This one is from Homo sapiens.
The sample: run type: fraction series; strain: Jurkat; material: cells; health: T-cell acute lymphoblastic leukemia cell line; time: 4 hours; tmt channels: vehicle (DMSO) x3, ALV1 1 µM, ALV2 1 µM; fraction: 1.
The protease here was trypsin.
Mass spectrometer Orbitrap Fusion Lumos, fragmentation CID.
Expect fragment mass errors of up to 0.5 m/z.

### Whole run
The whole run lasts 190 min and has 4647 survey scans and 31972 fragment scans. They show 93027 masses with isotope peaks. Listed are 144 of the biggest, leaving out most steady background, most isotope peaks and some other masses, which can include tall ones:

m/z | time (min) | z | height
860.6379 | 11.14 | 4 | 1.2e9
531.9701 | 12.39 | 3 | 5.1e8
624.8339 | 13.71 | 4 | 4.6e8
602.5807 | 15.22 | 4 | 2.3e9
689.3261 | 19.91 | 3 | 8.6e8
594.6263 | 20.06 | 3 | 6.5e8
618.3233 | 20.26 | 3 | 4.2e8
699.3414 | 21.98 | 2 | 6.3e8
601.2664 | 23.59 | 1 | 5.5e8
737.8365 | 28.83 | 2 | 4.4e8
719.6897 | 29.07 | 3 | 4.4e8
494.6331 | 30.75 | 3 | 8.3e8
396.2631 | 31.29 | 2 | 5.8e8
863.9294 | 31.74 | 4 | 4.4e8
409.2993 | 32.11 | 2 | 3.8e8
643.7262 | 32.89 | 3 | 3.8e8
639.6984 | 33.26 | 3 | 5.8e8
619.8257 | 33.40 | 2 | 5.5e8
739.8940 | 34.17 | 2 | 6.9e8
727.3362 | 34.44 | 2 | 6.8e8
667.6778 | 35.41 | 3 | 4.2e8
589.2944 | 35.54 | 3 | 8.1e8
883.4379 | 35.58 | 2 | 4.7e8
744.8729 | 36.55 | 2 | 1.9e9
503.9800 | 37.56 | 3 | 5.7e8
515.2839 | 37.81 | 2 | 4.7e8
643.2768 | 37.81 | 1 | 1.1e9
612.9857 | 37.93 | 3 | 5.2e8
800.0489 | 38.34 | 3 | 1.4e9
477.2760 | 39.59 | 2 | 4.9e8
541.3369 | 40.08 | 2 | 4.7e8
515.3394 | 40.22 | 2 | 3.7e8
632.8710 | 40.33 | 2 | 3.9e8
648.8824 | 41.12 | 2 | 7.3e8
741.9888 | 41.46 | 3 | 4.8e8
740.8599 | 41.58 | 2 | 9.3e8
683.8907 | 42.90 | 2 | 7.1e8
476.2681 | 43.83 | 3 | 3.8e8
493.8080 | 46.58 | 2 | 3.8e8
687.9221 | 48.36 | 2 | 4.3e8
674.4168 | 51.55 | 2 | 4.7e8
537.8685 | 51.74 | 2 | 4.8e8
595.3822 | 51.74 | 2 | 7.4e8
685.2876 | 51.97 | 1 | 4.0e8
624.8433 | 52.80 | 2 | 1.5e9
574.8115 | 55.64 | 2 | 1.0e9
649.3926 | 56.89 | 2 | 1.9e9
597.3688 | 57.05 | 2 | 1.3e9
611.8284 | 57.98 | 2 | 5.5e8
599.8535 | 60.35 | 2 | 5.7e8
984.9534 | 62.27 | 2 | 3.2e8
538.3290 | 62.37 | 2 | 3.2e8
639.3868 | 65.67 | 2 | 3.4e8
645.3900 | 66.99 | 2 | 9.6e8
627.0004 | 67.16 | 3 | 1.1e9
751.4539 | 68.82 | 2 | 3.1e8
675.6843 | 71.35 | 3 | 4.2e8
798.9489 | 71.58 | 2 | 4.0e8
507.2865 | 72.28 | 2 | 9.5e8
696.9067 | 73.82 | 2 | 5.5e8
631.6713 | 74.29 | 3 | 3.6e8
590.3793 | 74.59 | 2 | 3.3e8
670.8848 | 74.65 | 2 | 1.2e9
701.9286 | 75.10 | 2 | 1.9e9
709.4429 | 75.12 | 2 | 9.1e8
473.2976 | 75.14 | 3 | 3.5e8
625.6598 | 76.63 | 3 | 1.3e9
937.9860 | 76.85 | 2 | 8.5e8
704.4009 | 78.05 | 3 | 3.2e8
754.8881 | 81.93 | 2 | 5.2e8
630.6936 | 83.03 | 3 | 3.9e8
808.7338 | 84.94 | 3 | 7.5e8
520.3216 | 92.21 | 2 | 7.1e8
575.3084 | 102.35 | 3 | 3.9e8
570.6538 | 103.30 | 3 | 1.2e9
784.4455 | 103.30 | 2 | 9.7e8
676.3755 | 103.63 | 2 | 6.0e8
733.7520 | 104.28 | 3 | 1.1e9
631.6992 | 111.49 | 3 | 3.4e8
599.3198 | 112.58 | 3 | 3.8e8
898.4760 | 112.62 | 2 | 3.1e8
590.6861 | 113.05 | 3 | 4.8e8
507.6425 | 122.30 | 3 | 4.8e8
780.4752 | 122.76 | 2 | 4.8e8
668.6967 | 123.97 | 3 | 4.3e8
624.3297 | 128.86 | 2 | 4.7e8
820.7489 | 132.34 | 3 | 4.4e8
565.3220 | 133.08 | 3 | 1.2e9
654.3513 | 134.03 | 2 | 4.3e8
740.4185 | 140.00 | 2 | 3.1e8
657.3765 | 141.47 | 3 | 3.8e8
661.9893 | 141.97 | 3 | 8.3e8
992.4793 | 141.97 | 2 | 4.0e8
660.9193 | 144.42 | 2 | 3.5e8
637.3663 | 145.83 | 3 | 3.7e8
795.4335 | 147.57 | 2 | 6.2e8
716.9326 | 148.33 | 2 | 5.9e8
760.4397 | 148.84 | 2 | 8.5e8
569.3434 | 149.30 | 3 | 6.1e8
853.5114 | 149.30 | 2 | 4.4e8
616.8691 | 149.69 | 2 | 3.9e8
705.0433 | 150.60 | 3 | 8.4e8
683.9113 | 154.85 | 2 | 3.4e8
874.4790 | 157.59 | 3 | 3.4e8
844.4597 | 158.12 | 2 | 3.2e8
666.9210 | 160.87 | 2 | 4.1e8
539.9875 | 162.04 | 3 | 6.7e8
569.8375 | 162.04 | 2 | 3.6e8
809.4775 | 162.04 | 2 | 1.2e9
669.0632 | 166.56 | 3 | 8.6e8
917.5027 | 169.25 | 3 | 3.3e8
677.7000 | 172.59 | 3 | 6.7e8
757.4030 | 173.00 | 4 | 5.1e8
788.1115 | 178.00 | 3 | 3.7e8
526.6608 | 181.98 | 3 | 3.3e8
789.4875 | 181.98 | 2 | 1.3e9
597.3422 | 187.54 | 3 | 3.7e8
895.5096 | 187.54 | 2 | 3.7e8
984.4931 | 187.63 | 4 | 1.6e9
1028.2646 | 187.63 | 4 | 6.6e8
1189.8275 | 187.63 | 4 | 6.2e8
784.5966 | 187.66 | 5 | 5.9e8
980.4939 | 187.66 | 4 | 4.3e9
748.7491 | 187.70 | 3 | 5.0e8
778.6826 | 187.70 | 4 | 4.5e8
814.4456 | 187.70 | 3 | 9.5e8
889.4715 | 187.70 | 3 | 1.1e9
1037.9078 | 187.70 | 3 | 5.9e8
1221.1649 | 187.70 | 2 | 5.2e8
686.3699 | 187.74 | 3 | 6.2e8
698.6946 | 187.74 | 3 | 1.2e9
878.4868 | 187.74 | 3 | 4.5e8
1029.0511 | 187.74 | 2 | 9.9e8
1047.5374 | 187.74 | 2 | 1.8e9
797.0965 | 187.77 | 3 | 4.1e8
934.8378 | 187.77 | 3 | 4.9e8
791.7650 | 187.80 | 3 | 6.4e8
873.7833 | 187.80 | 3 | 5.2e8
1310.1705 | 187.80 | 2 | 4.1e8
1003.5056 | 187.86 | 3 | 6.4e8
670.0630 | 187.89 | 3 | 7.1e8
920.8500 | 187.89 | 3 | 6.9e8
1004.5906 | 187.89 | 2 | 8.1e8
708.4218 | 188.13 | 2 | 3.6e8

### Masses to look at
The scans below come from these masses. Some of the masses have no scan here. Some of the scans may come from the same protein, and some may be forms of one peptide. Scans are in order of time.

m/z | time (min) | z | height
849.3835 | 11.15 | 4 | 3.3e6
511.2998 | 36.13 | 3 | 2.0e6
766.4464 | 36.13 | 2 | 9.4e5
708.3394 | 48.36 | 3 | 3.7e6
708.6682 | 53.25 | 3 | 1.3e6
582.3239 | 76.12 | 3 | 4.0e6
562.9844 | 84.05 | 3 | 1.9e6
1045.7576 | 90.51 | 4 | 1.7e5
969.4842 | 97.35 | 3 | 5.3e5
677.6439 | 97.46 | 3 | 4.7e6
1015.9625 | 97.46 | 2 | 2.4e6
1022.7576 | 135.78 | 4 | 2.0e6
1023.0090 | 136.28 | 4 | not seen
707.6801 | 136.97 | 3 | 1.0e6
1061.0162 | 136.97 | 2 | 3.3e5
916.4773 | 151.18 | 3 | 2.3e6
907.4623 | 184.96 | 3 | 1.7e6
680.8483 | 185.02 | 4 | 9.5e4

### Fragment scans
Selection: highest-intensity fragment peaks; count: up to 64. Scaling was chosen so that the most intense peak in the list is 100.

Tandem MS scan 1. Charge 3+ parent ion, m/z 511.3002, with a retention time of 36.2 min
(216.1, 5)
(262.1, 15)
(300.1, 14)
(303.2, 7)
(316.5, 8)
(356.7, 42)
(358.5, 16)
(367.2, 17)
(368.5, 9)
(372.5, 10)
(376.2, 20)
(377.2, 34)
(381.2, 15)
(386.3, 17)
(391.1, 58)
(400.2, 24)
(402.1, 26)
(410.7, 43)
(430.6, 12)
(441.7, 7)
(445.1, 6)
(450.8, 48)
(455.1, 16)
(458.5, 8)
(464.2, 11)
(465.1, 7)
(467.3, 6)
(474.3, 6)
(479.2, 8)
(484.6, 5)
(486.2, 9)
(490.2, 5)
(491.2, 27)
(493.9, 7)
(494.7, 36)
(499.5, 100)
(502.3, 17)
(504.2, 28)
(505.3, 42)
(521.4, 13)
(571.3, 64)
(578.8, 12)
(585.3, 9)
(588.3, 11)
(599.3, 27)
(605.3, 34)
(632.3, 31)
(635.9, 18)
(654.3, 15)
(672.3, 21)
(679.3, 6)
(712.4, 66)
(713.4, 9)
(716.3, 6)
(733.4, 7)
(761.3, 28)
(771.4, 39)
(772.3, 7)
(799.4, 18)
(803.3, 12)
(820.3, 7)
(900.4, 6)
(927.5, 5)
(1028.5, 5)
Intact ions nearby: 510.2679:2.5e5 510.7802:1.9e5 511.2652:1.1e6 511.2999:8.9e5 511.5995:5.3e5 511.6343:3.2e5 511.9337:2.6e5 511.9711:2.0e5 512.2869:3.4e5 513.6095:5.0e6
Candidate: [TMT6plex]-QQLLSQNDK[TMT6plex]
Confidence in the match: confident, 99%
Peak assignments:
(216.1, 5) (unassigned)
(262.1, 15) (unassigned)
(300.1, 14) (unassigned)
(303.2, 7) (y3^2)
(316.5, 8) (unassigned)
(356.7, 42) (b4^2)
(358.5, 16) (unassigned)
(367.2, 17) (y4^2)
(368.5, 9) (unassigned)
(372.5, 10) (unassigned)
(376.2, 20) (y1)
(377.2, 34) (unassigned)
(381.2, 15) (unassigned)
(386.3, 17) (unassigned)
(391.1, 58) (b5-H2O^2)
(400.2, 24) (b5^2)
(402.1, 26) (unassigned)
(410.7, 43) (y5^2)
(430.6, 12) (unassigned)
(441.7, 7) (unassigned)
(445.1, 6) (unassigned)
(450.8, 48) (unassigned)
(455.1, 16) (unassigned)
(458.5, 8) (unassigned)
(464.2, 11) (b6^2)
(465.1, 7) (unassigned)
(467.3, 6) (y6^2)
(474.3, 6) (unassigned)
(479.2, 8) (unassigned)
(484.6, 5) (unassigned)
(486.2, 9) (b2)
(490.2, 5) (unassigned)
(491.2, 27) (y2)
(493.9, 7) (unassigned)
(494.7, 36) (unassigned)
(499.5, 100) (unassigned)
(502.3, 17) (unassigned)
(504.2, 28) (unassigned)
(505.3, 42) (precursor-H2O^3)
(521.4, 13) (b7^2)
(571.3, 64) (a3)
(578.8, 12) (b8^2 or y8-H2O^2)
(585.3, 9) (unassigned)
(588.3, 11) (y3-NH3 or y8^2)
(599.3, 27) (b3)
(605.3, 34) (y3)
(632.3, 31) (unassigned)
(635.9, 18) (unassigned)
(654.3, 15) (unassigned)
(672.3, 21) (unassigned)
(679.3, 6) (unassigned)
(712.4, 66) (b4)
(713.4, 9) (b4+i)
(716.3, 6) (y4-NH3)
(733.4, 7) (y4)
(761.3, 28) (unassigned)
(771.4, 39) (unassigned)
(772.3, 7) (unassigned)
(799.4, 18) (b5)
(803.3, 12) (y5-NH3)
(820.3, 7) (y5)
(900.4, 6) (unassigned)
(927.5, 5) (b6)
(1028.5, 5) (y7-H2O)

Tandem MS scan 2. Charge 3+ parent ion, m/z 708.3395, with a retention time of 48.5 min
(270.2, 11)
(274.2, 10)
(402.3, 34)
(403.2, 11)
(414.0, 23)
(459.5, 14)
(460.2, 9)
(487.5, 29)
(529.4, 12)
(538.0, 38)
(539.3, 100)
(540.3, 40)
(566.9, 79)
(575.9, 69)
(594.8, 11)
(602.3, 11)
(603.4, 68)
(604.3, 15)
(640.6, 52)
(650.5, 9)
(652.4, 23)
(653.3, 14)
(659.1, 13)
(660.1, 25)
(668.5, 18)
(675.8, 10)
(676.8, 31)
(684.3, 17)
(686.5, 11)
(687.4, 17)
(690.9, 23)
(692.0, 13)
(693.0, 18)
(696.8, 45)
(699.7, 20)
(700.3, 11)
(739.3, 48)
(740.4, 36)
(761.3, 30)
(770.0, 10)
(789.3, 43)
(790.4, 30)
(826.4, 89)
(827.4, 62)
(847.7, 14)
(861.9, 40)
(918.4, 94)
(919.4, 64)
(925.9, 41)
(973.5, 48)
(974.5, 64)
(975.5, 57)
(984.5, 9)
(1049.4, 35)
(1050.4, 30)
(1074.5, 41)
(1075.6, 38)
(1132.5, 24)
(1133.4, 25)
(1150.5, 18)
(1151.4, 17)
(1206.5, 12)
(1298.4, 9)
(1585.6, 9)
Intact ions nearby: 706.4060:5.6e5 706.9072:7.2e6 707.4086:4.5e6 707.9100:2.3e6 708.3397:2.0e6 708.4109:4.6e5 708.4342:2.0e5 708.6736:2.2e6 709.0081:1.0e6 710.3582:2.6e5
Candidate: [TMT6plex]-NGSDGEEMTFSSLHQVR
Confidence in the match: confident, 99%
Peak assignments:
(270.2, 11) (y4^2)
(274.2, 10) (y2)
(402.3, 34) (y3)
(403.2, 11) (y3+i)
(414.0, 23) (y7^2)
(459.5, 14) (unassigned)
(460.2, 9) (a3)
(487.5, 29) (y8^2)
(529.4, 12) (unassigned)
(538.0, 38) (y9^2)
(539.3, 100) (y4)
(540.3, 40) (y4+i)
(566.9, 79) (b9-H2O^2)
(575.9, 69) (b9^2)
(594.8, 11) (y10-NH3^2 or y10-H2O^2)
(602.3, 11) (unassigned)
(603.4, 68) (y10^2)
(604.3, 15) (unassigned)
(640.6, 52) (b10-H2O^2)
(650.5, 9) (unassigned)
(652.4, 23) (y5)
(653.3, 14) (unassigned)
(659.1, 13) (unassigned)
(660.1, 25) (unassigned)
(668.5, 18) (unassigned)
(675.8, 10) (unassigned)
(676.8, 31) (unassigned)
(684.3, 17) (b11-H2O^2 or b11-NH3^2)
(686.5, 11) (unassigned)
(687.4, 17) (unassigned)
(690.9, 23) (unassigned)
(692.0, 13) (unassigned)
(693.0, 18) (b11^2)
(696.8, 45) (unassigned)
(699.7, 20) (unassigned)
(700.3, 11) (unassigned)
(739.3, 48) (y6)
(740.4, 36) (unassigned)
(761.3, 30) (y13^2)
(770.0, 10) (unassigned)
(789.3, 43) (b6)
(790.4, 30) (unassigned)
(826.4, 89) (y7)
(827.4, 62) (unassigned)
(847.7, 14) (unassigned)
(861.9, 40) (unassigned)
(918.4, 94) (b7)
(919.4, 64) (b7+i)
(925.9, 41) (b15^2)
(973.5, 48) (y8)
(974.5, 64) (unassigned)
(975.5, 57) (unassigned)
(984.5, 9) (unassigned)
(1049.4, 35) (b8)
(1050.4, 30) (unassigned)
(1074.5, 41) (y9)
(1075.6, 38) (unassigned)
(1132.5, 24) (b9-H2O)
(1133.4, 25) (b9-NH3)
(1150.5, 18) (b9)
(1151.4, 17) (unassigned)
(1206.5, 12) (unassigned)
(1298.4, 9) (unassigned)
(1585.6, 9) (unassigned)

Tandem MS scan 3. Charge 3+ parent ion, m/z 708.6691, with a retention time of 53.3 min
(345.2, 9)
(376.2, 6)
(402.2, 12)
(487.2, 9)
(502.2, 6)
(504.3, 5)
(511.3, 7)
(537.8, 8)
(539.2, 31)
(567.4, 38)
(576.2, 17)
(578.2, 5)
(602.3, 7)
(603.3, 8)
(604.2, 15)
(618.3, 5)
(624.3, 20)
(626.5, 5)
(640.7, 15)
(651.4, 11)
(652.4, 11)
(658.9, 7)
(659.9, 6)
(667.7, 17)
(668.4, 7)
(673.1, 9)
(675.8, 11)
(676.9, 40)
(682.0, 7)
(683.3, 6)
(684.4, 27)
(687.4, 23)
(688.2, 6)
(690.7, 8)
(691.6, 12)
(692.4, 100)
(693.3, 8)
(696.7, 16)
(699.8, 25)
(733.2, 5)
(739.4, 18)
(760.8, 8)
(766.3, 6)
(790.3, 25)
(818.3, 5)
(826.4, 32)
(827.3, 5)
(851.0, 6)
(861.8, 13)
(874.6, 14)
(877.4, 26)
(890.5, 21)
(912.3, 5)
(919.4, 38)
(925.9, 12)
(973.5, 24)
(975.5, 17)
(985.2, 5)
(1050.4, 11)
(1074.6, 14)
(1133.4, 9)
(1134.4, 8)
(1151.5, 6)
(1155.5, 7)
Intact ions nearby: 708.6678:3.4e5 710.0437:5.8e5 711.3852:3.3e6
Compared with scan 2, this peptide measures about 0.99 Da heavier. Recurring here: scan 2's y6, y7, y8, y8^2, y9, y9^2, y10^2 and y13^2.
Candidate: [TMT6plex]-N[Deamidated]GSDGEEMTFSSLHQVR
Confidence in the match: confident, 98%
Peak assignments:
(345.2, 9) (b1)
(376.2, 6) (unassigned)
(402.2, 12) (y3 or b2)
(487.2, 9) (y8^2)
(502.2, 6) (unassigned)
(504.3, 5) (unassigned)
(511.3, 7) (unassigned)
(537.8, 8) (y9^2)
(539.2, 31) (y4)
(567.4, 38) (b9-H2O^2)
(576.2, 17) (b9^2 or a4)
(578.2, 5) (unassigned)
(602.3, 7) (unassigned)
(603.3, 8) (y10^2)
(604.2, 15) (b4)
(618.3, 5) (unassigned)
(624.3, 20) (unassigned)
(626.5, 5) (unassigned)
(640.7, 15) (b10-H2O^2)
(651.4, 11) (unassigned)
(652.4, 11) (y5)
(658.9, 7) (y11-H2O^2)
(659.9, 6) (unassigned)
(667.7, 17) (y11^2)
(668.4, 7) (unassigned)
(673.1, 9) (unassigned)
(675.8, 11) (unassigned)
(676.9, 40) (unassigned)
(682.0, 7) (unassigned)
(683.3, 6) (unassigned)
(684.4, 27) (b11-H2O^2)
(687.4, 23) (unassigned)
(688.2, 6) (unassigned)
(690.7, 8) (unassigned)
(691.6, 12) (unassigned)
(692.4, 100) (unassigned)
(693.3, 8) (unassigned)
(696.7, 16) (unassigned)
(699.8, 25) (unassigned)
(733.2, 5) (unassigned)
(739.4, 18) (y6)
(760.8, 8) (y13^2)
(766.3, 6) (unassigned)
(790.3, 25) (b6)
(818.3, 5) (y14^2)
(826.4, 32) (y7)
(827.3, 5) (y7+i)
(851.0, 6) (unassigned)
(861.8, 13) (y15^2 or b14^2)
(874.6, 14) (unassigned)
(877.4, 26) (unassigned)
(890.5, 21) (y16^2)
(912.3, 5) (unassigned)
(919.4, 38) (b7)
(925.9, 12) (b15^2)
(973.5, 24) (y8)
(975.5, 17) (b16^2)
(985.2, 5) (unassigned)
(1050.4, 11) (b8)
(1074.6, 14) (y9)
(1133.4, 9) (unassigned)
(1134.4, 8) (unassigned)
(1151.5, 6) (b9)
(1155.5, 7) (unassigned)

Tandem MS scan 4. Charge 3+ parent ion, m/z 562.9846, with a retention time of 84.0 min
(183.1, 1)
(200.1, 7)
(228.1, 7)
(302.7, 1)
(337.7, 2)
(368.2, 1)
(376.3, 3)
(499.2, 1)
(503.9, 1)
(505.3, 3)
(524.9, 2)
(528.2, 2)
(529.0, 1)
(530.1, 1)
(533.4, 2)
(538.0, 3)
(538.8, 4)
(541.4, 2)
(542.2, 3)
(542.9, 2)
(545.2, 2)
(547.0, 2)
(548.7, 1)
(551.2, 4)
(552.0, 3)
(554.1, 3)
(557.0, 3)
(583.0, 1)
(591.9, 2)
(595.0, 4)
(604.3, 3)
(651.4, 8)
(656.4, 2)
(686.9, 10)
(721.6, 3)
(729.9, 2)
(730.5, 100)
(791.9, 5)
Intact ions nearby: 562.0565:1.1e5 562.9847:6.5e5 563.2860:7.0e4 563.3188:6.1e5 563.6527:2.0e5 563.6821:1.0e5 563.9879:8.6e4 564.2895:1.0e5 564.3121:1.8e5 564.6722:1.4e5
Candidate: NISAINFHSVVEK[TMT6plex]
Confidence in the match: confident, 99%
Peak assignments:
(183.1, 1) (unassigned)
(200.1, 7) (a2)
(228.1, 7) (b2)
(302.7, 1) (unassigned)
(337.7, 2) (unassigned)
(368.2, 1) (unassigned)
(376.3, 3) (y1)
(499.2, 1) (unassigned)
(503.9, 1) (unassigned)
(505.3, 3) (y2)
(524.9, 2) (unassigned)
(528.2, 2) (unassigned)
(529.0, 1) (unassigned)
(530.1, 1) (unassigned)
(533.4, 2) (unassigned)
(538.0, 3) (y7^2)
(538.8, 4) (unassigned)
(541.4, 2) (unassigned)
(542.2, 3) (b10^2)
(542.9, 2) (unassigned)
(545.2, 2) (unassigned)
(547.0, 2) (unassigned)
(548.7, 1) (unassigned)
(551.2, 4) (unassigned)
(552.0, 3) (unassigned)
(554.1, 3) (unassigned)
(557.0, 3) (unassigned)
(583.0, 1) (unassigned)
(591.9, 2) (b11^2)
(595.0, 4) (y8^2)
(604.3, 3) (y3)
(651.4, 8) (y9^2)
(656.4, 2) (b12^2)
(686.9, 10) (y10^2)
(721.6, 3) (unassigned)
(729.9, 2) (unassigned)
(730.5, 100) (y11^2)
(791.9, 5) (unassigned)

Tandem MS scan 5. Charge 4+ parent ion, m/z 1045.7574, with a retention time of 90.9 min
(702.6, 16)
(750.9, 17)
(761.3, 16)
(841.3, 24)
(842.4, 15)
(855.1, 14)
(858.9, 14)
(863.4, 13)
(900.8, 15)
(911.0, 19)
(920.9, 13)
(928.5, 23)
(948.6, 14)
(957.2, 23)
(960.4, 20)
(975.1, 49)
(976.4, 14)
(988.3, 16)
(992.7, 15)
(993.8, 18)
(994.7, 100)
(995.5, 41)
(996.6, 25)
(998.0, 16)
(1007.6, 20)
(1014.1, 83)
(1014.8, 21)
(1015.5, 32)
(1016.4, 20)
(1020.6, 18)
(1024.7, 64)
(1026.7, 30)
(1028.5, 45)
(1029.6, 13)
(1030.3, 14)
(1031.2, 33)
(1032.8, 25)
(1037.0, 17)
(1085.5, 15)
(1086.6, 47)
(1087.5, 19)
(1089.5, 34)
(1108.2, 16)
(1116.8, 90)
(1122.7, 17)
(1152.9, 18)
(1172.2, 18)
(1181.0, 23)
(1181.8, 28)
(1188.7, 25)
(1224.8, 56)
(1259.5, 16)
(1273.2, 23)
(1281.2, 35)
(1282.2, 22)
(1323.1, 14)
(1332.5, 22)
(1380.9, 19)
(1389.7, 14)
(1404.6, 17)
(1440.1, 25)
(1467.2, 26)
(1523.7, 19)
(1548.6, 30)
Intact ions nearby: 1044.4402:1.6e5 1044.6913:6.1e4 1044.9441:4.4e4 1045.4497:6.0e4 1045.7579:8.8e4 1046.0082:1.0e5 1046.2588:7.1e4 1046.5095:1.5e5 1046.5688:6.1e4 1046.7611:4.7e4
Candidate: [TMT6plex]-SPVQEASSATDTDTNSQEDPADTASVSSLSLSTGHTK[TMT6plex]
Confidence in the match: probable, 90%
Peak assignments:
(702.6, 16) (unassigned)
(750.9, 17) (unassigned)
(761.3, 16) (unassigned)
(841.3, 24) (b6 or y6-H2O)
(842.4, 15) (unassigned)
(855.1, 14) (unassigned)
(858.9, 14) (unassigned)
(863.4, 13) (unassigned)
(900.8, 15) (unassigned)
(911.0, 19) (unassigned)
(920.9, 13) (unassigned)
(928.5, 23) (b7)
(948.6, 14) (unassigned)
(957.2, 23) (unassigned)
(960.4, 20) (y26^3)
(975.1, 49) (b17^2)
(976.4, 14) (unassigned)
(988.3, 16) (unassigned)
(992.7, 15) (unassigned)
(993.8, 18) (unassigned)
(994.7, 100) (y18^2)
(995.5, 41) (unassigned)
(996.6, 25) (unassigned)
(998.0, 16) (unassigned)
(1007.6, 20) (unassigned)
(1014.1, 83) (unassigned)
(1014.8, 21) (unassigned)
(1015.5, 32) (b8)
(1016.4, 20) (b8+i)
(1020.6, 18) (unassigned)
(1024.7, 64) (unassigned)
(1026.7, 30) (unassigned)
(1028.5, 45) (unassigned)
(1029.6, 13) (unassigned)
(1030.3, 14) (unassigned)
(1031.2, 33) (unassigned)
(1032.8, 25) (unassigned)
(1037.0, 17) (unassigned)
(1085.5, 15) (unassigned)
(1086.6, 47) (b9)
(1087.5, 19) (b9+i)
(1089.5, 34) (unassigned)
(1108.2, 16) (unassigned)
(1116.8, 90) (y20^2)
(1122.7, 17) (unassigned)
(1152.9, 18) (unassigned)
(1172.2, 18) (unassigned)
(1181.0, 23) (b21^2 or y21^2)
(1181.8, 28) (unassigned)
(1188.7, 25) (unassigned)
(1224.8, 56) (unassigned)
(1259.5, 16) (unassigned)
(1273.2, 23) (unassigned)
(1281.2, 35) (y23^2)
(1282.2, 22) (unassigned)
(1323.1, 14) (unassigned)
(1332.5, 22) (unassigned)
(1380.9, 19) (unassigned)
(1389.7, 14) (unassigned)
(1404.6, 17) (unassigned)
(1440.1, 25) (unassigned)
(1467.2, 26) (unassigned)
(1523.7, 19) (unassigned)
(1548.6, 30) (unassigned)

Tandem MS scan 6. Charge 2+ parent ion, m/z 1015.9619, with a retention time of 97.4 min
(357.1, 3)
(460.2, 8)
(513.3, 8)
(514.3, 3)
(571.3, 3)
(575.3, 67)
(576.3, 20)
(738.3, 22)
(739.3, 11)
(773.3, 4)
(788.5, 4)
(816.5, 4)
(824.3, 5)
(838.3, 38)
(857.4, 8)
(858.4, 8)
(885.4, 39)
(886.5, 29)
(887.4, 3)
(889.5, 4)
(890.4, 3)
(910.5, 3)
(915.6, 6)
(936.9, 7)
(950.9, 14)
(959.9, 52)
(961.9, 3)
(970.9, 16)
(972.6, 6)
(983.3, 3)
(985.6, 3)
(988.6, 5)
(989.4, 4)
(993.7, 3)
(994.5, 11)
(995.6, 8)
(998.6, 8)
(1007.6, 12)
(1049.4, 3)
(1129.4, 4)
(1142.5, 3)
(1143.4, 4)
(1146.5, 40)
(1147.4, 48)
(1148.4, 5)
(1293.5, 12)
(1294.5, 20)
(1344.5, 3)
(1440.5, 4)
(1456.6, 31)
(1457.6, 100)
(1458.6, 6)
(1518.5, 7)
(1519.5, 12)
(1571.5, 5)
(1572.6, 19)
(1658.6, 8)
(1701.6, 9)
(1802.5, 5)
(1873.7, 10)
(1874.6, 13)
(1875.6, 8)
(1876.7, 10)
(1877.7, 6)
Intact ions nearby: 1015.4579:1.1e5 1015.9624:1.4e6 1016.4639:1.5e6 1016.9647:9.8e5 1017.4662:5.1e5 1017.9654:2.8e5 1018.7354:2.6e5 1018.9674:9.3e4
Candidate: [TMT6plex]-TEDYFPC[Carbamidomethyl]C[Carbamidomethyl]SERPQL
Confidence in the match: confident, 99%
Peak assignments:
(357.1, 3) (y3)
(460.2, 8) (b2)
(513.3, 8) (y4)
(514.3, 3) (y4+i)
(571.3, 3) (unassigned)
(575.3, 67) (b3)
(576.3, 20) (b3+i)
(738.3, 22) (b4)
(739.3, 11) (b4+i)
(773.3, 4) (unassigned)
(788.5, 4) (unassigned)
(816.5, 4) (unassigned)
(824.3, 5) (unassigned)
(838.3, 38) (b11^2)
(857.4, 8) (a5)
(858.4, 8) (unassigned)
(885.4, 39) (b5)
(886.5, 29) (unassigned)
(887.4, 3) (unassigned)
(889.5, 4) (y7)
(890.4, 3) (unassigned)
(910.5, 3) (unassigned)
(915.6, 6) (unassigned)
(936.9, 7) (unassigned)
(950.9, 14) (b13^2)
(959.9, 52) (unassigned)
(961.9, 3) (unassigned)
(970.9, 16) (unassigned)
(972.6, 6) (unassigned)
(983.3, 3) (unassigned)
(985.6, 3) (unassigned)
(988.6, 5) (unassigned)
(989.4, 4) (unassigned)
(993.7, 3) (unassigned)
(994.5, 11) (unassigned)
(995.6, 8) (unassigned)
(998.6, 8) (unassigned)
(1007.6, 12) (unassigned)
(1049.4, 3) (y8)
(1129.4, 4) (y9-NH3)
(1142.5, 3) (b7)
(1143.4, 4) (unassigned)
(1146.5, 40) (y9)
(1147.4, 48) (unassigned)
(1148.4, 5) (unassigned)
(1293.5, 12) (y10)
(1294.5, 20) (unassigned)
(1344.5, 3) (unassigned)
(1440.5, 4) (unassigned)
(1456.6, 31) (y11)
(1457.6, 100) (unassigned)
(1458.6, 6) (unassigned)
(1518.5, 7) (b10)
(1519.5, 12) (unassigned)
(1571.5, 5) (y12)
(1572.6, 19) (unassigned)
(1658.6, 8) (unassigned)
(1701.6, 9) (unassigned)
(1802.5, 5) (unassigned)
(1873.7, 10) (unassigned)
(1874.6, 13) (unassigned)
(1875.6, 8) (unassigned)
(1876.7, 10) (unassigned)
(1877.7, 6) (unassigned)

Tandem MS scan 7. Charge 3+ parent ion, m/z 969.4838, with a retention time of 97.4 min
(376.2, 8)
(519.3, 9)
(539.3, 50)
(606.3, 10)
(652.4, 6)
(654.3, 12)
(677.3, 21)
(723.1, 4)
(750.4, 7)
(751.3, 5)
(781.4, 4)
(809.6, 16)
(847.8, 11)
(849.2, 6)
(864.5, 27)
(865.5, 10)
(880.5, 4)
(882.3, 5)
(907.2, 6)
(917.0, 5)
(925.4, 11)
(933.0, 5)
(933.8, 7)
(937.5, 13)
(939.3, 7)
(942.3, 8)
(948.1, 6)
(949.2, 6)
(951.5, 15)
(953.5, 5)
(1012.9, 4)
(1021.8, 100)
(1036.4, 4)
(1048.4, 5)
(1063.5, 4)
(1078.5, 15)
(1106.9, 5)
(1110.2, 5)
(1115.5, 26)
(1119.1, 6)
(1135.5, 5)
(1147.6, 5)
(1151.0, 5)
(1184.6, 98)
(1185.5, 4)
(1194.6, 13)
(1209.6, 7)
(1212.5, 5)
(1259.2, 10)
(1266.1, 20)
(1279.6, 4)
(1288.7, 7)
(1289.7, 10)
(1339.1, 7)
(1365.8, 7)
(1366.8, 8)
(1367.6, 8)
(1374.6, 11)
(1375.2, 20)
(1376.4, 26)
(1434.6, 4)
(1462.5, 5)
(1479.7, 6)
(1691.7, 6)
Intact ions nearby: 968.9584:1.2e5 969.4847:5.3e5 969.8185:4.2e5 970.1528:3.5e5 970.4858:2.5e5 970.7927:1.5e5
Candidate: [TMT6plex]-VSVM[Oxidation]GTDQSESINTSNETEYLK[TMT6plex]
Confidence in the match: probable, 90%
Peak assignments:
(376.2, 8) (y1)
(519.3, 9) (unassigned)
(539.3, 50) (unassigned)
(606.3, 10) (unassigned)
(652.4, 6) (y3)
(654.3, 12) (unassigned)
(677.3, 21) (unassigned)
(723.1, 4) (unassigned)
(750.4, 7) (unassigned)
(751.3, 5) (unassigned)
(781.4, 4) (y4)
(809.6, 16) (unassigned)
(847.8, 11) (b14^2)
(849.2, 6) (unassigned)
(864.5, 27) (y5-H2O)
(865.5, 10) (y5-H2O+i)
(880.5, 4) (unassigned)
(882.3, 5) (unassigned)
(907.2, 6) (unassigned)
(917.0, 5) (unassigned)
(925.4, 11) (unassigned)
(933.0, 5) (unassigned)
(933.8, 7) (unassigned)
(937.5, 13) (unassigned)
(939.3, 7) (unassigned)
(942.3, 8) (unassigned)
(948.1, 6) (unassigned)
(949.2, 6) (unassigned)
(951.5, 15) (unassigned)
(953.5, 5) (unassigned)
(1012.9, 4) (b17^2)
(1021.8, 100) (unassigned)
(1036.4, 4) (unassigned)
(1048.4, 5) (unassigned)
(1063.5, 4) (unassigned)
(1078.5, 15) (unassigned)
(1106.9, 5) (unassigned)
(1110.2, 5) (unassigned)
(1115.5, 26) (unassigned)
(1119.1, 6) (b19-H2O^2)
(1135.5, 5) (unassigned)
(1147.6, 5) (unassigned)
(1151.0, 5) (unassigned)
(1184.6, 98) (unassigned)
(1185.5, 4) (unassigned)
(1194.6, 13) (y8-H2O)
(1209.6, 7) (b20^2)
(1212.5, 5) (y8)
(1259.2, 10) (unassigned)
(1266.1, 20) (b21^2)
(1279.6, 4) (b10)
(1288.7, 7) (unassigned)
(1289.7, 10) (y21^2)
(1339.1, 7) (unassigned)
(1365.8, 7) (unassigned)
(1366.8, 8) (b11)
(1367.6, 8) (b11+i)
(1374.6, 11) (unassigned)
(1375.2, 20) (unassigned)
(1376.4, 26) (unassigned)
(1434.6, 4) (unassigned)
(1462.5, 5) (unassigned)
(1479.7, 6) (b12)
(1691.7, 6) (unassigned)

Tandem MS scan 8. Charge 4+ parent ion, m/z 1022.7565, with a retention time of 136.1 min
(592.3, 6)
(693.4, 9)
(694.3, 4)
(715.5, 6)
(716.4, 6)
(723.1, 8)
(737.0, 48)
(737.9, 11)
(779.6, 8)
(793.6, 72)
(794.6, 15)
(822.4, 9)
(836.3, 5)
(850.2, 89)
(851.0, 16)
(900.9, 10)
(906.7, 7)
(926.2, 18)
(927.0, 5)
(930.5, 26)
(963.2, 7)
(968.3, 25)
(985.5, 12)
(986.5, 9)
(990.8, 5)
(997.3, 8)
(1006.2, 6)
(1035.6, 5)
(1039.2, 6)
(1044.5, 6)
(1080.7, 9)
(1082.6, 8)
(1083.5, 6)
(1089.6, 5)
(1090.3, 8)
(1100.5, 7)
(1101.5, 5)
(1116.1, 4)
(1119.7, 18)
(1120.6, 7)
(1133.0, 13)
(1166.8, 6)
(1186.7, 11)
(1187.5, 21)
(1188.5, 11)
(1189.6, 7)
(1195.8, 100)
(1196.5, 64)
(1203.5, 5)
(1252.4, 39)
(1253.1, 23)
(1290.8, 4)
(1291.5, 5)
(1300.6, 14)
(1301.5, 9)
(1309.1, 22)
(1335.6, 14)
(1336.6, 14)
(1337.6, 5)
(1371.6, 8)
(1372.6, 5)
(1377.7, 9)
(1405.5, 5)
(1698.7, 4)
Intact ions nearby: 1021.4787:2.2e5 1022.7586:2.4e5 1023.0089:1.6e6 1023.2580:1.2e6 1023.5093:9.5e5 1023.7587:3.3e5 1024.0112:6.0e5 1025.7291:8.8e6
Candidate: [TMT6plex]-IEEDNLTYQHLLPESPEPSASHALSDYETSEK[TMT6plex]
Confidence in the match: confident, 99%
Peak assignments:
(592.3, 6) (y3)
(693.4, 9) (y4)
(694.3, 4) (y4+i)
(715.5, 6) (unassigned)
(716.4, 6) (b4)
(723.1, 8) (unassigned)
(737.0, 48) (b10^2)
(737.9, 11) (unassigned)
(779.6, 8) (unassigned)
(793.6, 72) (b11^2)
(794.6, 15) (unassigned)
(822.4, 9) (y5)
(836.3, 5) (unassigned)
(850.2, 89) (b12^2)
(851.0, 16) (unassigned)
(900.9, 10) (unassigned)
(906.7, 7) (unassigned)
(926.2, 18) (unassigned)
(927.0, 5) (unassigned)
(930.5, 26) (b23^3)
(963.2, 7) (b14^2)
(968.3, 25) (unassigned)
(985.5, 12) (y6)
(986.5, 9) (y6+i)
(990.8, 5) (unassigned)
(997.3, 8) (unassigned)
(1006.2, 6) (unassigned)
(1035.6, 5) (unassigned)
(1039.2, 6) (y17^2)
(1044.5, 6) (b7)
(1080.7, 9) (unassigned)
(1082.6, 8) (y18^2)
(1083.5, 6) (unassigned)
(1089.6, 5) (unassigned)
(1090.3, 8) (unassigned)
(1100.5, 7) (y7)
(1101.5, 5) (y7+i)
(1116.1, 4) (unassigned)
(1119.7, 18) (b17^2)
(1120.6, 7) (unassigned)
(1133.0, 13) (unassigned)
(1166.8, 6) (unassigned)
(1186.7, 11) (y20-H2O^2)
(1187.5, 21) (y8)
(1188.5, 11) (y8+i)
(1189.6, 7) (unassigned)
(1195.8, 100) (y20^2)
(1196.5, 64) (unassigned)
(1203.5, 5) (unassigned)
(1252.4, 39) (y21^2)
(1253.1, 23) (unassigned)
(1290.8, 4) (b21^2)
(1291.5, 5) (unassigned)
(1300.6, 14) (y9)
(1301.5, 9) (y9+i)
(1309.1, 22) (y22^2)
(1335.6, 14) (b9)
(1336.6, 14) (b9+i)
(1337.6, 5) (unassigned)
(1371.6, 8) (y10)
(1372.6, 5) (y10+i)
(1377.7, 9) (unassigned)
(1405.5, 5) (unassigned)
(1698.7, 4) (unassigned)

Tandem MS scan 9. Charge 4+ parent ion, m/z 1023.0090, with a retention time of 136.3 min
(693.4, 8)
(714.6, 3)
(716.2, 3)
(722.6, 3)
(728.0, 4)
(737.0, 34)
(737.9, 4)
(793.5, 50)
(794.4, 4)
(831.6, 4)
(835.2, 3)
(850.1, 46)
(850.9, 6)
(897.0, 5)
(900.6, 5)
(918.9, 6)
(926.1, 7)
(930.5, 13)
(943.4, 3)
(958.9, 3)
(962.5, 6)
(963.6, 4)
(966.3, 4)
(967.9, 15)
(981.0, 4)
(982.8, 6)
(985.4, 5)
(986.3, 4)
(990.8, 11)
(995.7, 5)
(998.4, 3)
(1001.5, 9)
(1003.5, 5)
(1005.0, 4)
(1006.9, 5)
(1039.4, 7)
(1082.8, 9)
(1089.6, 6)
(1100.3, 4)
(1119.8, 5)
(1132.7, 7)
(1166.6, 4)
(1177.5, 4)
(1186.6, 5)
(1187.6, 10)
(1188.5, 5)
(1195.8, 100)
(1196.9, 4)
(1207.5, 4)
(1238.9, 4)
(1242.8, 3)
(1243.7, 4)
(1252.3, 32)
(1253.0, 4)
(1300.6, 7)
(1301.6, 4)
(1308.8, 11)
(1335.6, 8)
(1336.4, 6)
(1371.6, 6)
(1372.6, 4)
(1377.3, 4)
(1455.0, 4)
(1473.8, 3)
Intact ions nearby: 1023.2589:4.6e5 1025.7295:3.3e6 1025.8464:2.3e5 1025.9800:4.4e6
Candidate: [TMT6plex]-IEEDNLTYQHLLPESPEPSASHALSDYETSEK[TMT6plex] with an M+1 precursor
Confidence in the match: confident, 99%
Peak assignments:
(693.4, 8) (y4)
(714.6, 3) (unassigned)
(716.2, 3) (unassigned)
(722.6, 3) (unassigned)
(728.0, 4) (unassigned)
(737.0, 34) (b10^2)
(737.9, 4) (unassigned)
(793.5, 50) (b11^2)
(794.4, 4) (unassigned)
(831.6, 4) (unassigned)
(835.2, 3) (unassigned)
(850.1, 46) (b12^2)
(850.9, 6) (unassigned)
(897.0, 5) (unassigned)
(900.6, 5) (unassigned)
(918.9, 6) (unassigned)
(926.1, 7) (unassigned)
(930.5, 13) (b23^3)
(943.4, 3) (b6)
(958.9, 3) (unassigned)
(962.5, 6) (unassigned)
(963.6, 4) (unassigned)
(966.3, 4) (unassigned)
(967.9, 15) (b24^3)
(981.0, 4) (unassigned)
(982.8, 6) (unassigned)
(985.4, 5) (y6)
(986.3, 4) (unassigned)
(990.8, 11) (y16^2 or b25-H2O^3)
(995.7, 5) (unassigned)
(998.4, 3) (unassigned)
(1001.5, 9) (unassigned)
(1003.5, 5) (unassigned)
(1005.0, 4) (unassigned)
(1006.9, 5) (unassigned)
(1039.4, 7) (unassigned)
(1082.8, 9) (y18^2)
(1089.6, 6) (unassigned)
(1100.3, 4) (unassigned)
(1119.8, 5) (unassigned)
(1132.7, 7) (unassigned)
(1166.6, 4) (unassigned)
(1177.5, 4) (unassigned)
(1186.6, 5) (unassigned)
(1187.6, 10) (y8)
(1188.5, 5) (y8+i)
(1195.8, 100) (y20^2)
(1196.9, 4) (unassigned)
(1207.5, 4) (b8)
(1238.9, 4) (unassigned)
(1242.8, 3) (unassigned)
(1243.7, 4) (unassigned)
(1252.3, 32) (y21^2)
(1253.0, 4) (unassigned)
(1300.6, 7) (y9)
(1301.6, 4) (y9+i)
(1308.8, 11) (y22^2)
(1335.6, 8) (b9)
(1336.4, 6) (b9+i)
(1371.6, 6) (y10)
(1372.6, 4) (y10+i)
(1377.3, 4) (y23^2)
(1455.0, 4) (unassigned)
(1473.8, 3) (unassigned)

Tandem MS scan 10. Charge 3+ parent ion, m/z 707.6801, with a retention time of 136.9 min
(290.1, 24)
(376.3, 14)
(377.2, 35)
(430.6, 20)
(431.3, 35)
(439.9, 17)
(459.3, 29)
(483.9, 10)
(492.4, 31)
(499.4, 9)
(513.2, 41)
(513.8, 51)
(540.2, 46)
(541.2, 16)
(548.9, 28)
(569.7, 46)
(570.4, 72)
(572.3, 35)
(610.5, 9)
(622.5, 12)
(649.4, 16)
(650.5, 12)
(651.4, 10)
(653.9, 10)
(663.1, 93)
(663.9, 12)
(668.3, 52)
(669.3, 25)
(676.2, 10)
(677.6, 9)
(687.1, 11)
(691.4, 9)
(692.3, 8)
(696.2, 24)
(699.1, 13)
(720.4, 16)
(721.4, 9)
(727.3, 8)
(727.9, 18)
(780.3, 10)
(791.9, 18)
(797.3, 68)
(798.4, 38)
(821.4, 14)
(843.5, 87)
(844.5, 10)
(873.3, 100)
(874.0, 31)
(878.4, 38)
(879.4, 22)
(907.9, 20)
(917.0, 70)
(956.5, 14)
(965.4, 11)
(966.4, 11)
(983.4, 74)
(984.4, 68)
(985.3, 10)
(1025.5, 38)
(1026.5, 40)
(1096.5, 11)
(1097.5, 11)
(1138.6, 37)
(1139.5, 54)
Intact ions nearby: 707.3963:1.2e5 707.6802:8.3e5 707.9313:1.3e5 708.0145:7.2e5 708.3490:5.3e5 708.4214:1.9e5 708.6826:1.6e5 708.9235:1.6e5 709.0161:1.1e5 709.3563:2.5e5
Candidate: [TMT6plex]-QYQATGFLWEQYSDR
Confidence in the match: confident, 99%
Peak assignments:
(290.1, 24) (y2)
(376.3, 14) (unassigned)
(377.2, 35) (y3)
(430.6, 20) (unassigned)
(431.3, 35) (unassigned)
(439.9, 17) (unassigned)
(459.3, 29) (unassigned)
(483.9, 10) (unassigned)
(492.4, 31) (y7^2)
(499.4, 9) (unassigned)
(513.2, 41) (b7^2)
(513.8, 51) (unassigned)
(540.2, 46) (y4)
(541.2, 16) (y4+i)
(548.9, 28) (y8^2)
(569.7, 46) (b8^2)
(570.4, 72) (unassigned)
(572.3, 35) (unassigned)
(610.5, 9) (unassigned)
(622.5, 12) (y9^2)
(649.4, 16) (b3)
(650.5, 12) (unassigned)
(651.4, 10) (unassigned)
(653.9, 10) (b9-H2O^2)
(663.1, 93) (b9^2)
(663.9, 12) (unassigned)
(668.3, 52) (y5)
(669.3, 25) (y5+i)
(676.2, 10) (unassigned)
(677.6, 9) (unassigned)
(687.1, 11) (unassigned)
(691.4, 9) (unassigned)
(692.3, 8) (unassigned)
(696.2, 24) (unassigned)
(699.1, 13) (unassigned)
(720.4, 16) (b4)
(721.4, 9) (b4+i)
(727.3, 8) (b10^2)
(727.9, 18) (unassigned)
(780.3, 10) (y6-NH3)
(791.9, 18) (unassigned)
(797.3, 68) (y6)
(798.4, 38) (y6+i)
(821.4, 14) (b5)
(843.5, 87) (unassigned)
(844.5, 10) (unassigned)
(873.3, 100) (unassigned)
(874.0, 31) (unassigned)
(878.4, 38) (b6)
(879.4, 22) (b6+i)
(907.9, 20) (unassigned)
(917.0, 70) (unassigned)
(956.5, 14) (unassigned)
(965.4, 11) (unassigned)
(966.4, 11) (y7-NH3)
(983.4, 74) (y7)
(984.4, 68) (unassigned)
(985.3, 10) (unassigned)
(1025.5, 38) (b7)
(1026.5, 40) (unassigned)
(1096.5, 11) (y8)
(1097.5, 11) (unassigned)
(1138.6, 37) (b8)
(1139.5, 54) (unassigned)

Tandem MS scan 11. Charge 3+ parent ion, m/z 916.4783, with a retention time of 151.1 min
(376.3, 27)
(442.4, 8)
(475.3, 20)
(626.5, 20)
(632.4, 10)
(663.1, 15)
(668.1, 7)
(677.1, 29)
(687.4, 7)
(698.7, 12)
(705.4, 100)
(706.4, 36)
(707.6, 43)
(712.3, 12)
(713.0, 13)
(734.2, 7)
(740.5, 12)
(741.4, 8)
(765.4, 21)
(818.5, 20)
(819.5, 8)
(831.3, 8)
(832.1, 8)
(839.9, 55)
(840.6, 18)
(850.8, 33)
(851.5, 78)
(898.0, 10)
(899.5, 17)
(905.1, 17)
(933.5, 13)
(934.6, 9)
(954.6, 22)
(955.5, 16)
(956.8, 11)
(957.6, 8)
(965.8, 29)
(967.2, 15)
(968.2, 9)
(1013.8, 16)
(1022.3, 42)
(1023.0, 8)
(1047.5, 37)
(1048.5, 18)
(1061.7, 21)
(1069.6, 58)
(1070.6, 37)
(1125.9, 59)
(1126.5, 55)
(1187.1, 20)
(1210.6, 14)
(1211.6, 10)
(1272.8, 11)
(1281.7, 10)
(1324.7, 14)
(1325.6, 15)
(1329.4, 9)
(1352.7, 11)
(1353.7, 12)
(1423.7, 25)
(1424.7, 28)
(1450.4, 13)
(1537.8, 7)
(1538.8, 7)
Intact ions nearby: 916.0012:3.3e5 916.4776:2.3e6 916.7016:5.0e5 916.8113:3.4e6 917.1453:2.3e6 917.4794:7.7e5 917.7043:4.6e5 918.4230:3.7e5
Candidate: [TMT6plex]-VIAINVDDPDAANYNDIN[Deamidated]DVK[TMT6plex]
Confidence in the match: probable, 95%
Peak assignments:
(376.3, 27) (y1)
(442.4, 8) (b2)
(475.3, 20) (y2)
(626.5, 20) (b4)
(632.4, 10) (b10-H2O^2)
(663.1, 15) (y9^2)
(668.1, 7) (b11-H2O^2)
(677.1, 29) (b11^2)
(687.4, 7) (y4-H2O)
(698.7, 12) (y10^2)
(705.4, 100) (y4)
(706.4, 36) (y4+i)
(707.6, 43) (unassigned)
(712.3, 12) (b12^2)
(713.0, 13) (unassigned)
(734.2, 7) (y11^2)
(740.5, 12) (b5)
(741.4, 8) (unassigned)
(765.4, 21) (unassigned)
(818.5, 20) (y5)
(819.5, 8) (y5+i)
(831.3, 8) (unassigned)
(832.1, 8) (unassigned)
(839.9, 55) (y13^2)
(840.6, 18) (unassigned)
(850.8, 33) (b14^2)
(851.5, 78) (unassigned)
(898.0, 10) (unassigned)
(899.5, 17) (unassigned)
(905.1, 17) (unassigned)
(933.5, 13) (y6)
(934.6, 9) (y6+i)
(954.6, 22) (b7)
(955.5, 16) (b7+i)
(956.8, 11) (unassigned)
(957.6, 8) (unassigned)
(965.8, 29) (b16^2)
(967.2, 15) (unassigned)
(968.2, 9) (unassigned)
(1013.8, 16) (unassigned)
(1022.3, 42) (b17^2)
(1023.0, 8) (unassigned)
(1047.5, 37) (y7)
(1048.5, 18) (y7+i)
(1061.7, 21) (y17^2)
(1069.6, 58) (b8)
(1070.6, 37) (b8+i)
(1125.9, 59) (unassigned)
(1126.5, 55) (unassigned)
(1187.1, 20) (unassigned)
(1210.6, 14) (y8)
(1211.6, 10) (y8+i)
(1272.8, 11) (unassigned)
(1281.7, 10) (b10)
(1324.7, 14) (y9)
(1325.6, 15) (unassigned)
(1329.4, 9) (unassigned)
(1352.7, 11) (b11)
(1353.7, 12) (unassigned)
(1423.7, 25) (b12)
(1424.7, 28) (b12+i)
(1450.4, 13) (unassigned)
(1537.8, 7) (b13)
(1538.8, 7) (b13+i)

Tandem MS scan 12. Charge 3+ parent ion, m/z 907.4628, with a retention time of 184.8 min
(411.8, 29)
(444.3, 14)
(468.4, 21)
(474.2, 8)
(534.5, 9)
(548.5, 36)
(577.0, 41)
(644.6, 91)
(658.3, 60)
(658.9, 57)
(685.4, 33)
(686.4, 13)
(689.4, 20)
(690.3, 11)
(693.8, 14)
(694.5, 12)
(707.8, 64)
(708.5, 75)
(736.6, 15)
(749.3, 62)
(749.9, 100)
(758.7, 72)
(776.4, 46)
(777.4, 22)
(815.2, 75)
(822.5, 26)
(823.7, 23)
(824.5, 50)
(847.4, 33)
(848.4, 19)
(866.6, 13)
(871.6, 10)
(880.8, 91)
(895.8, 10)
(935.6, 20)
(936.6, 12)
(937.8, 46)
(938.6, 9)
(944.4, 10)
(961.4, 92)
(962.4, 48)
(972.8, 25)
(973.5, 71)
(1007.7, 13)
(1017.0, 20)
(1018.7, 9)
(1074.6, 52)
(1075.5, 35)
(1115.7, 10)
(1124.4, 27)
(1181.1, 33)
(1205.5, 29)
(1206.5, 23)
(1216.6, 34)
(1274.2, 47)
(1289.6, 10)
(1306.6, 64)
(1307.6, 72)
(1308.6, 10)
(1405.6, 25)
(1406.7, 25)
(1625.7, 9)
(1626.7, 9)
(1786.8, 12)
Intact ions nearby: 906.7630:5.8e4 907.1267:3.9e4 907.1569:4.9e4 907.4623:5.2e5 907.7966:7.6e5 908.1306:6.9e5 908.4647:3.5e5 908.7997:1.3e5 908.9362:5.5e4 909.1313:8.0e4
Candidate: [TMT6plex]-VDLQHLC[Carbamidomethyl]GYVTMLNASSQLADR
Confidence in the match: confident, 99%
Peak assignments:
(411.8, 29) (b5^2)
(444.3, 14) (b2)
(468.4, 21) (b6^2)
(474.2, 8) (y4)
(534.5, 9) (unassigned)
(548.5, 36) (b7^2)
(577.0, 41) (b8^2)
(644.6, 91) (unassigned)
(658.3, 60) (b9^2)
(658.9, 57) (unassigned)
(685.4, 33) (b4)
(686.4, 13) (b4+i)
(689.4, 20) (y6)
(690.3, 11) (y6+i)
(693.8, 14) (unassigned)
(694.5, 12) (y13-H2O^2)
(707.8, 64) (b10^2)
(708.5, 75) (unassigned)
(736.6, 15) (unassigned)
(749.3, 62) (unassigned)
(749.9, 100) (unassigned)
(758.7, 72) (b11^2)
(776.4, 46) (y7)
(777.4, 22) (y7+i)
(815.2, 75) (unassigned)
(822.5, 26) (b5)
(823.7, 23) (unassigned)
(824.5, 50) (unassigned)
(847.4, 33) (y8)
(848.4, 19) (y8+i)
(866.6, 13) (unassigned)
(871.6, 10) (b13-H2O^2)
(880.8, 91) (b13^2)
(895.8, 10) (unassigned)
(935.6, 20) (b6)
(936.6, 12) (b6+i)
(937.8, 46) (b14^2)
(938.6, 9) (unassigned)
(944.4, 10) (y9-NH3)
(961.4, 92) (y9)
(962.4, 48) (y9+i)
(972.8, 25) (b15^2)
(973.5, 71) (unassigned)
(1007.7, 13) (b16-H2O^2)
(1017.0, 20) (b16^2)
(1018.7, 9) (y18^2)
(1074.6, 52) (y10)
(1075.5, 35) (y10+i)
(1115.7, 10) (unassigned)
(1124.4, 27) (b18^2)
(1181.1, 33) (b19^2)
(1205.5, 29) (y11)
(1206.5, 23) (y11+i)
(1216.6, 34) (b20^2)
(1274.2, 47) (unassigned)
(1289.6, 10) (y12-NH3)
(1306.6, 64) (y12)
(1307.6, 72) (unassigned)
(1308.6, 10) (unassigned)
(1405.6, 25) (y13)
(1406.7, 25) (y13+i)
(1625.7, 9) (y15)
(1626.7, 9) (y15+i)
(1786.8, 12) (unassigned)

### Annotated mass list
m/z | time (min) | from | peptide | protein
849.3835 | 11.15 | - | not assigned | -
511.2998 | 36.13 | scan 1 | [TMT6plex]-QQLLSQNDK[TMT6plex] | CDK5RAP2
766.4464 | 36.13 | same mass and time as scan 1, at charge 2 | [TMT6plex]-QQLLSQNDK[TMT6plex] | CDK5RAP2
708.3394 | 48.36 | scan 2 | [TMT6plex]-NGSDGEEMTFSSLHQVR | CDK5RAP2
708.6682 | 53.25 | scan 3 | [TMT6plex]-N[Deamidated]GSDGEEMTFSSLHQVR | CDK5RAP2
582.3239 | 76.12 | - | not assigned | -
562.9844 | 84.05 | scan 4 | NISAINFHSVVEK[TMT6plex] | TASOR
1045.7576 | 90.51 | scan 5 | [TMT6plex]-SPVQEASSATDTDTNSQEDPADTASVSSLSLSTGHTK[TMT6plex] | FAM91A1
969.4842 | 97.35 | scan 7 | [TMT6plex]-VSVM[Oxidation]GTDQSESINTSNETEYLK[TMT6plex] | CDK5RAP2
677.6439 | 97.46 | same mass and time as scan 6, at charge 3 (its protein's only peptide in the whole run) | [TMT6plex]-TEDYFPC[Carbamidomethyl]C[Carbamidomethyl]SERPQL | BLOC1S4 (rests on one peptide)
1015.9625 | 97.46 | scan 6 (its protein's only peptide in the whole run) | [TMT6plex]-TEDYFPC[Carbamidomethyl]C[Carbamidomethyl]SERPQL | BLOC1S4 (rests on one peptide)
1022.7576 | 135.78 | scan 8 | [TMT6plex]-IEEDNLTYQHLLPESPEPSASHALSDYETSEK[TMT6plex] | CDK5RAP2
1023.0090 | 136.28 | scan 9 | [TMT6plex]-IEEDNLTYQHLLPESPEPSASHALSDYETSEK[TMT6plex] with an M+1 precursor | CDK5RAP2
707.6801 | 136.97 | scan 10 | [TMT6plex]-QYQATGFLWEQYSDR | MOGS
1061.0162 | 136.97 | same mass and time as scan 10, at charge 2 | [TMT6plex]-QYQATGFLWEQYSDR | MOGS
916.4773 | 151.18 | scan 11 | [TMT6plex]-VIAINVDDPDAANYNDIN[Deamidated]DVK[TMT6plex] | PPA1
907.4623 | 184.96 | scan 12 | [TMT6plex]-VDLQHLC[Carbamidomethyl]GYVTMLNASSQLADR | FAM91A1
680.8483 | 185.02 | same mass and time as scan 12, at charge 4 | [TMT6plex]-VDLQHLC[Carbamidomethyl]GYVTMLNASSQLADR | FAM91A1

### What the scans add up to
- Scans 1, 2, 3, 7, 8 and 9: 4 peptides of CDK5 regulatory subunit-associated protein 2 (CDK5RAP2, Q96SN8). These scans cover residues 1092-1113, 1162-1178, 1336-1367 and 1544-1552 of its 1893 residues.
- Scans 5 and 12: 2 peptides of Protein FAM91A1 (FAM91A1, Q658Y4). These scans cover residues 340-376 and 647-668 of its 838 residues.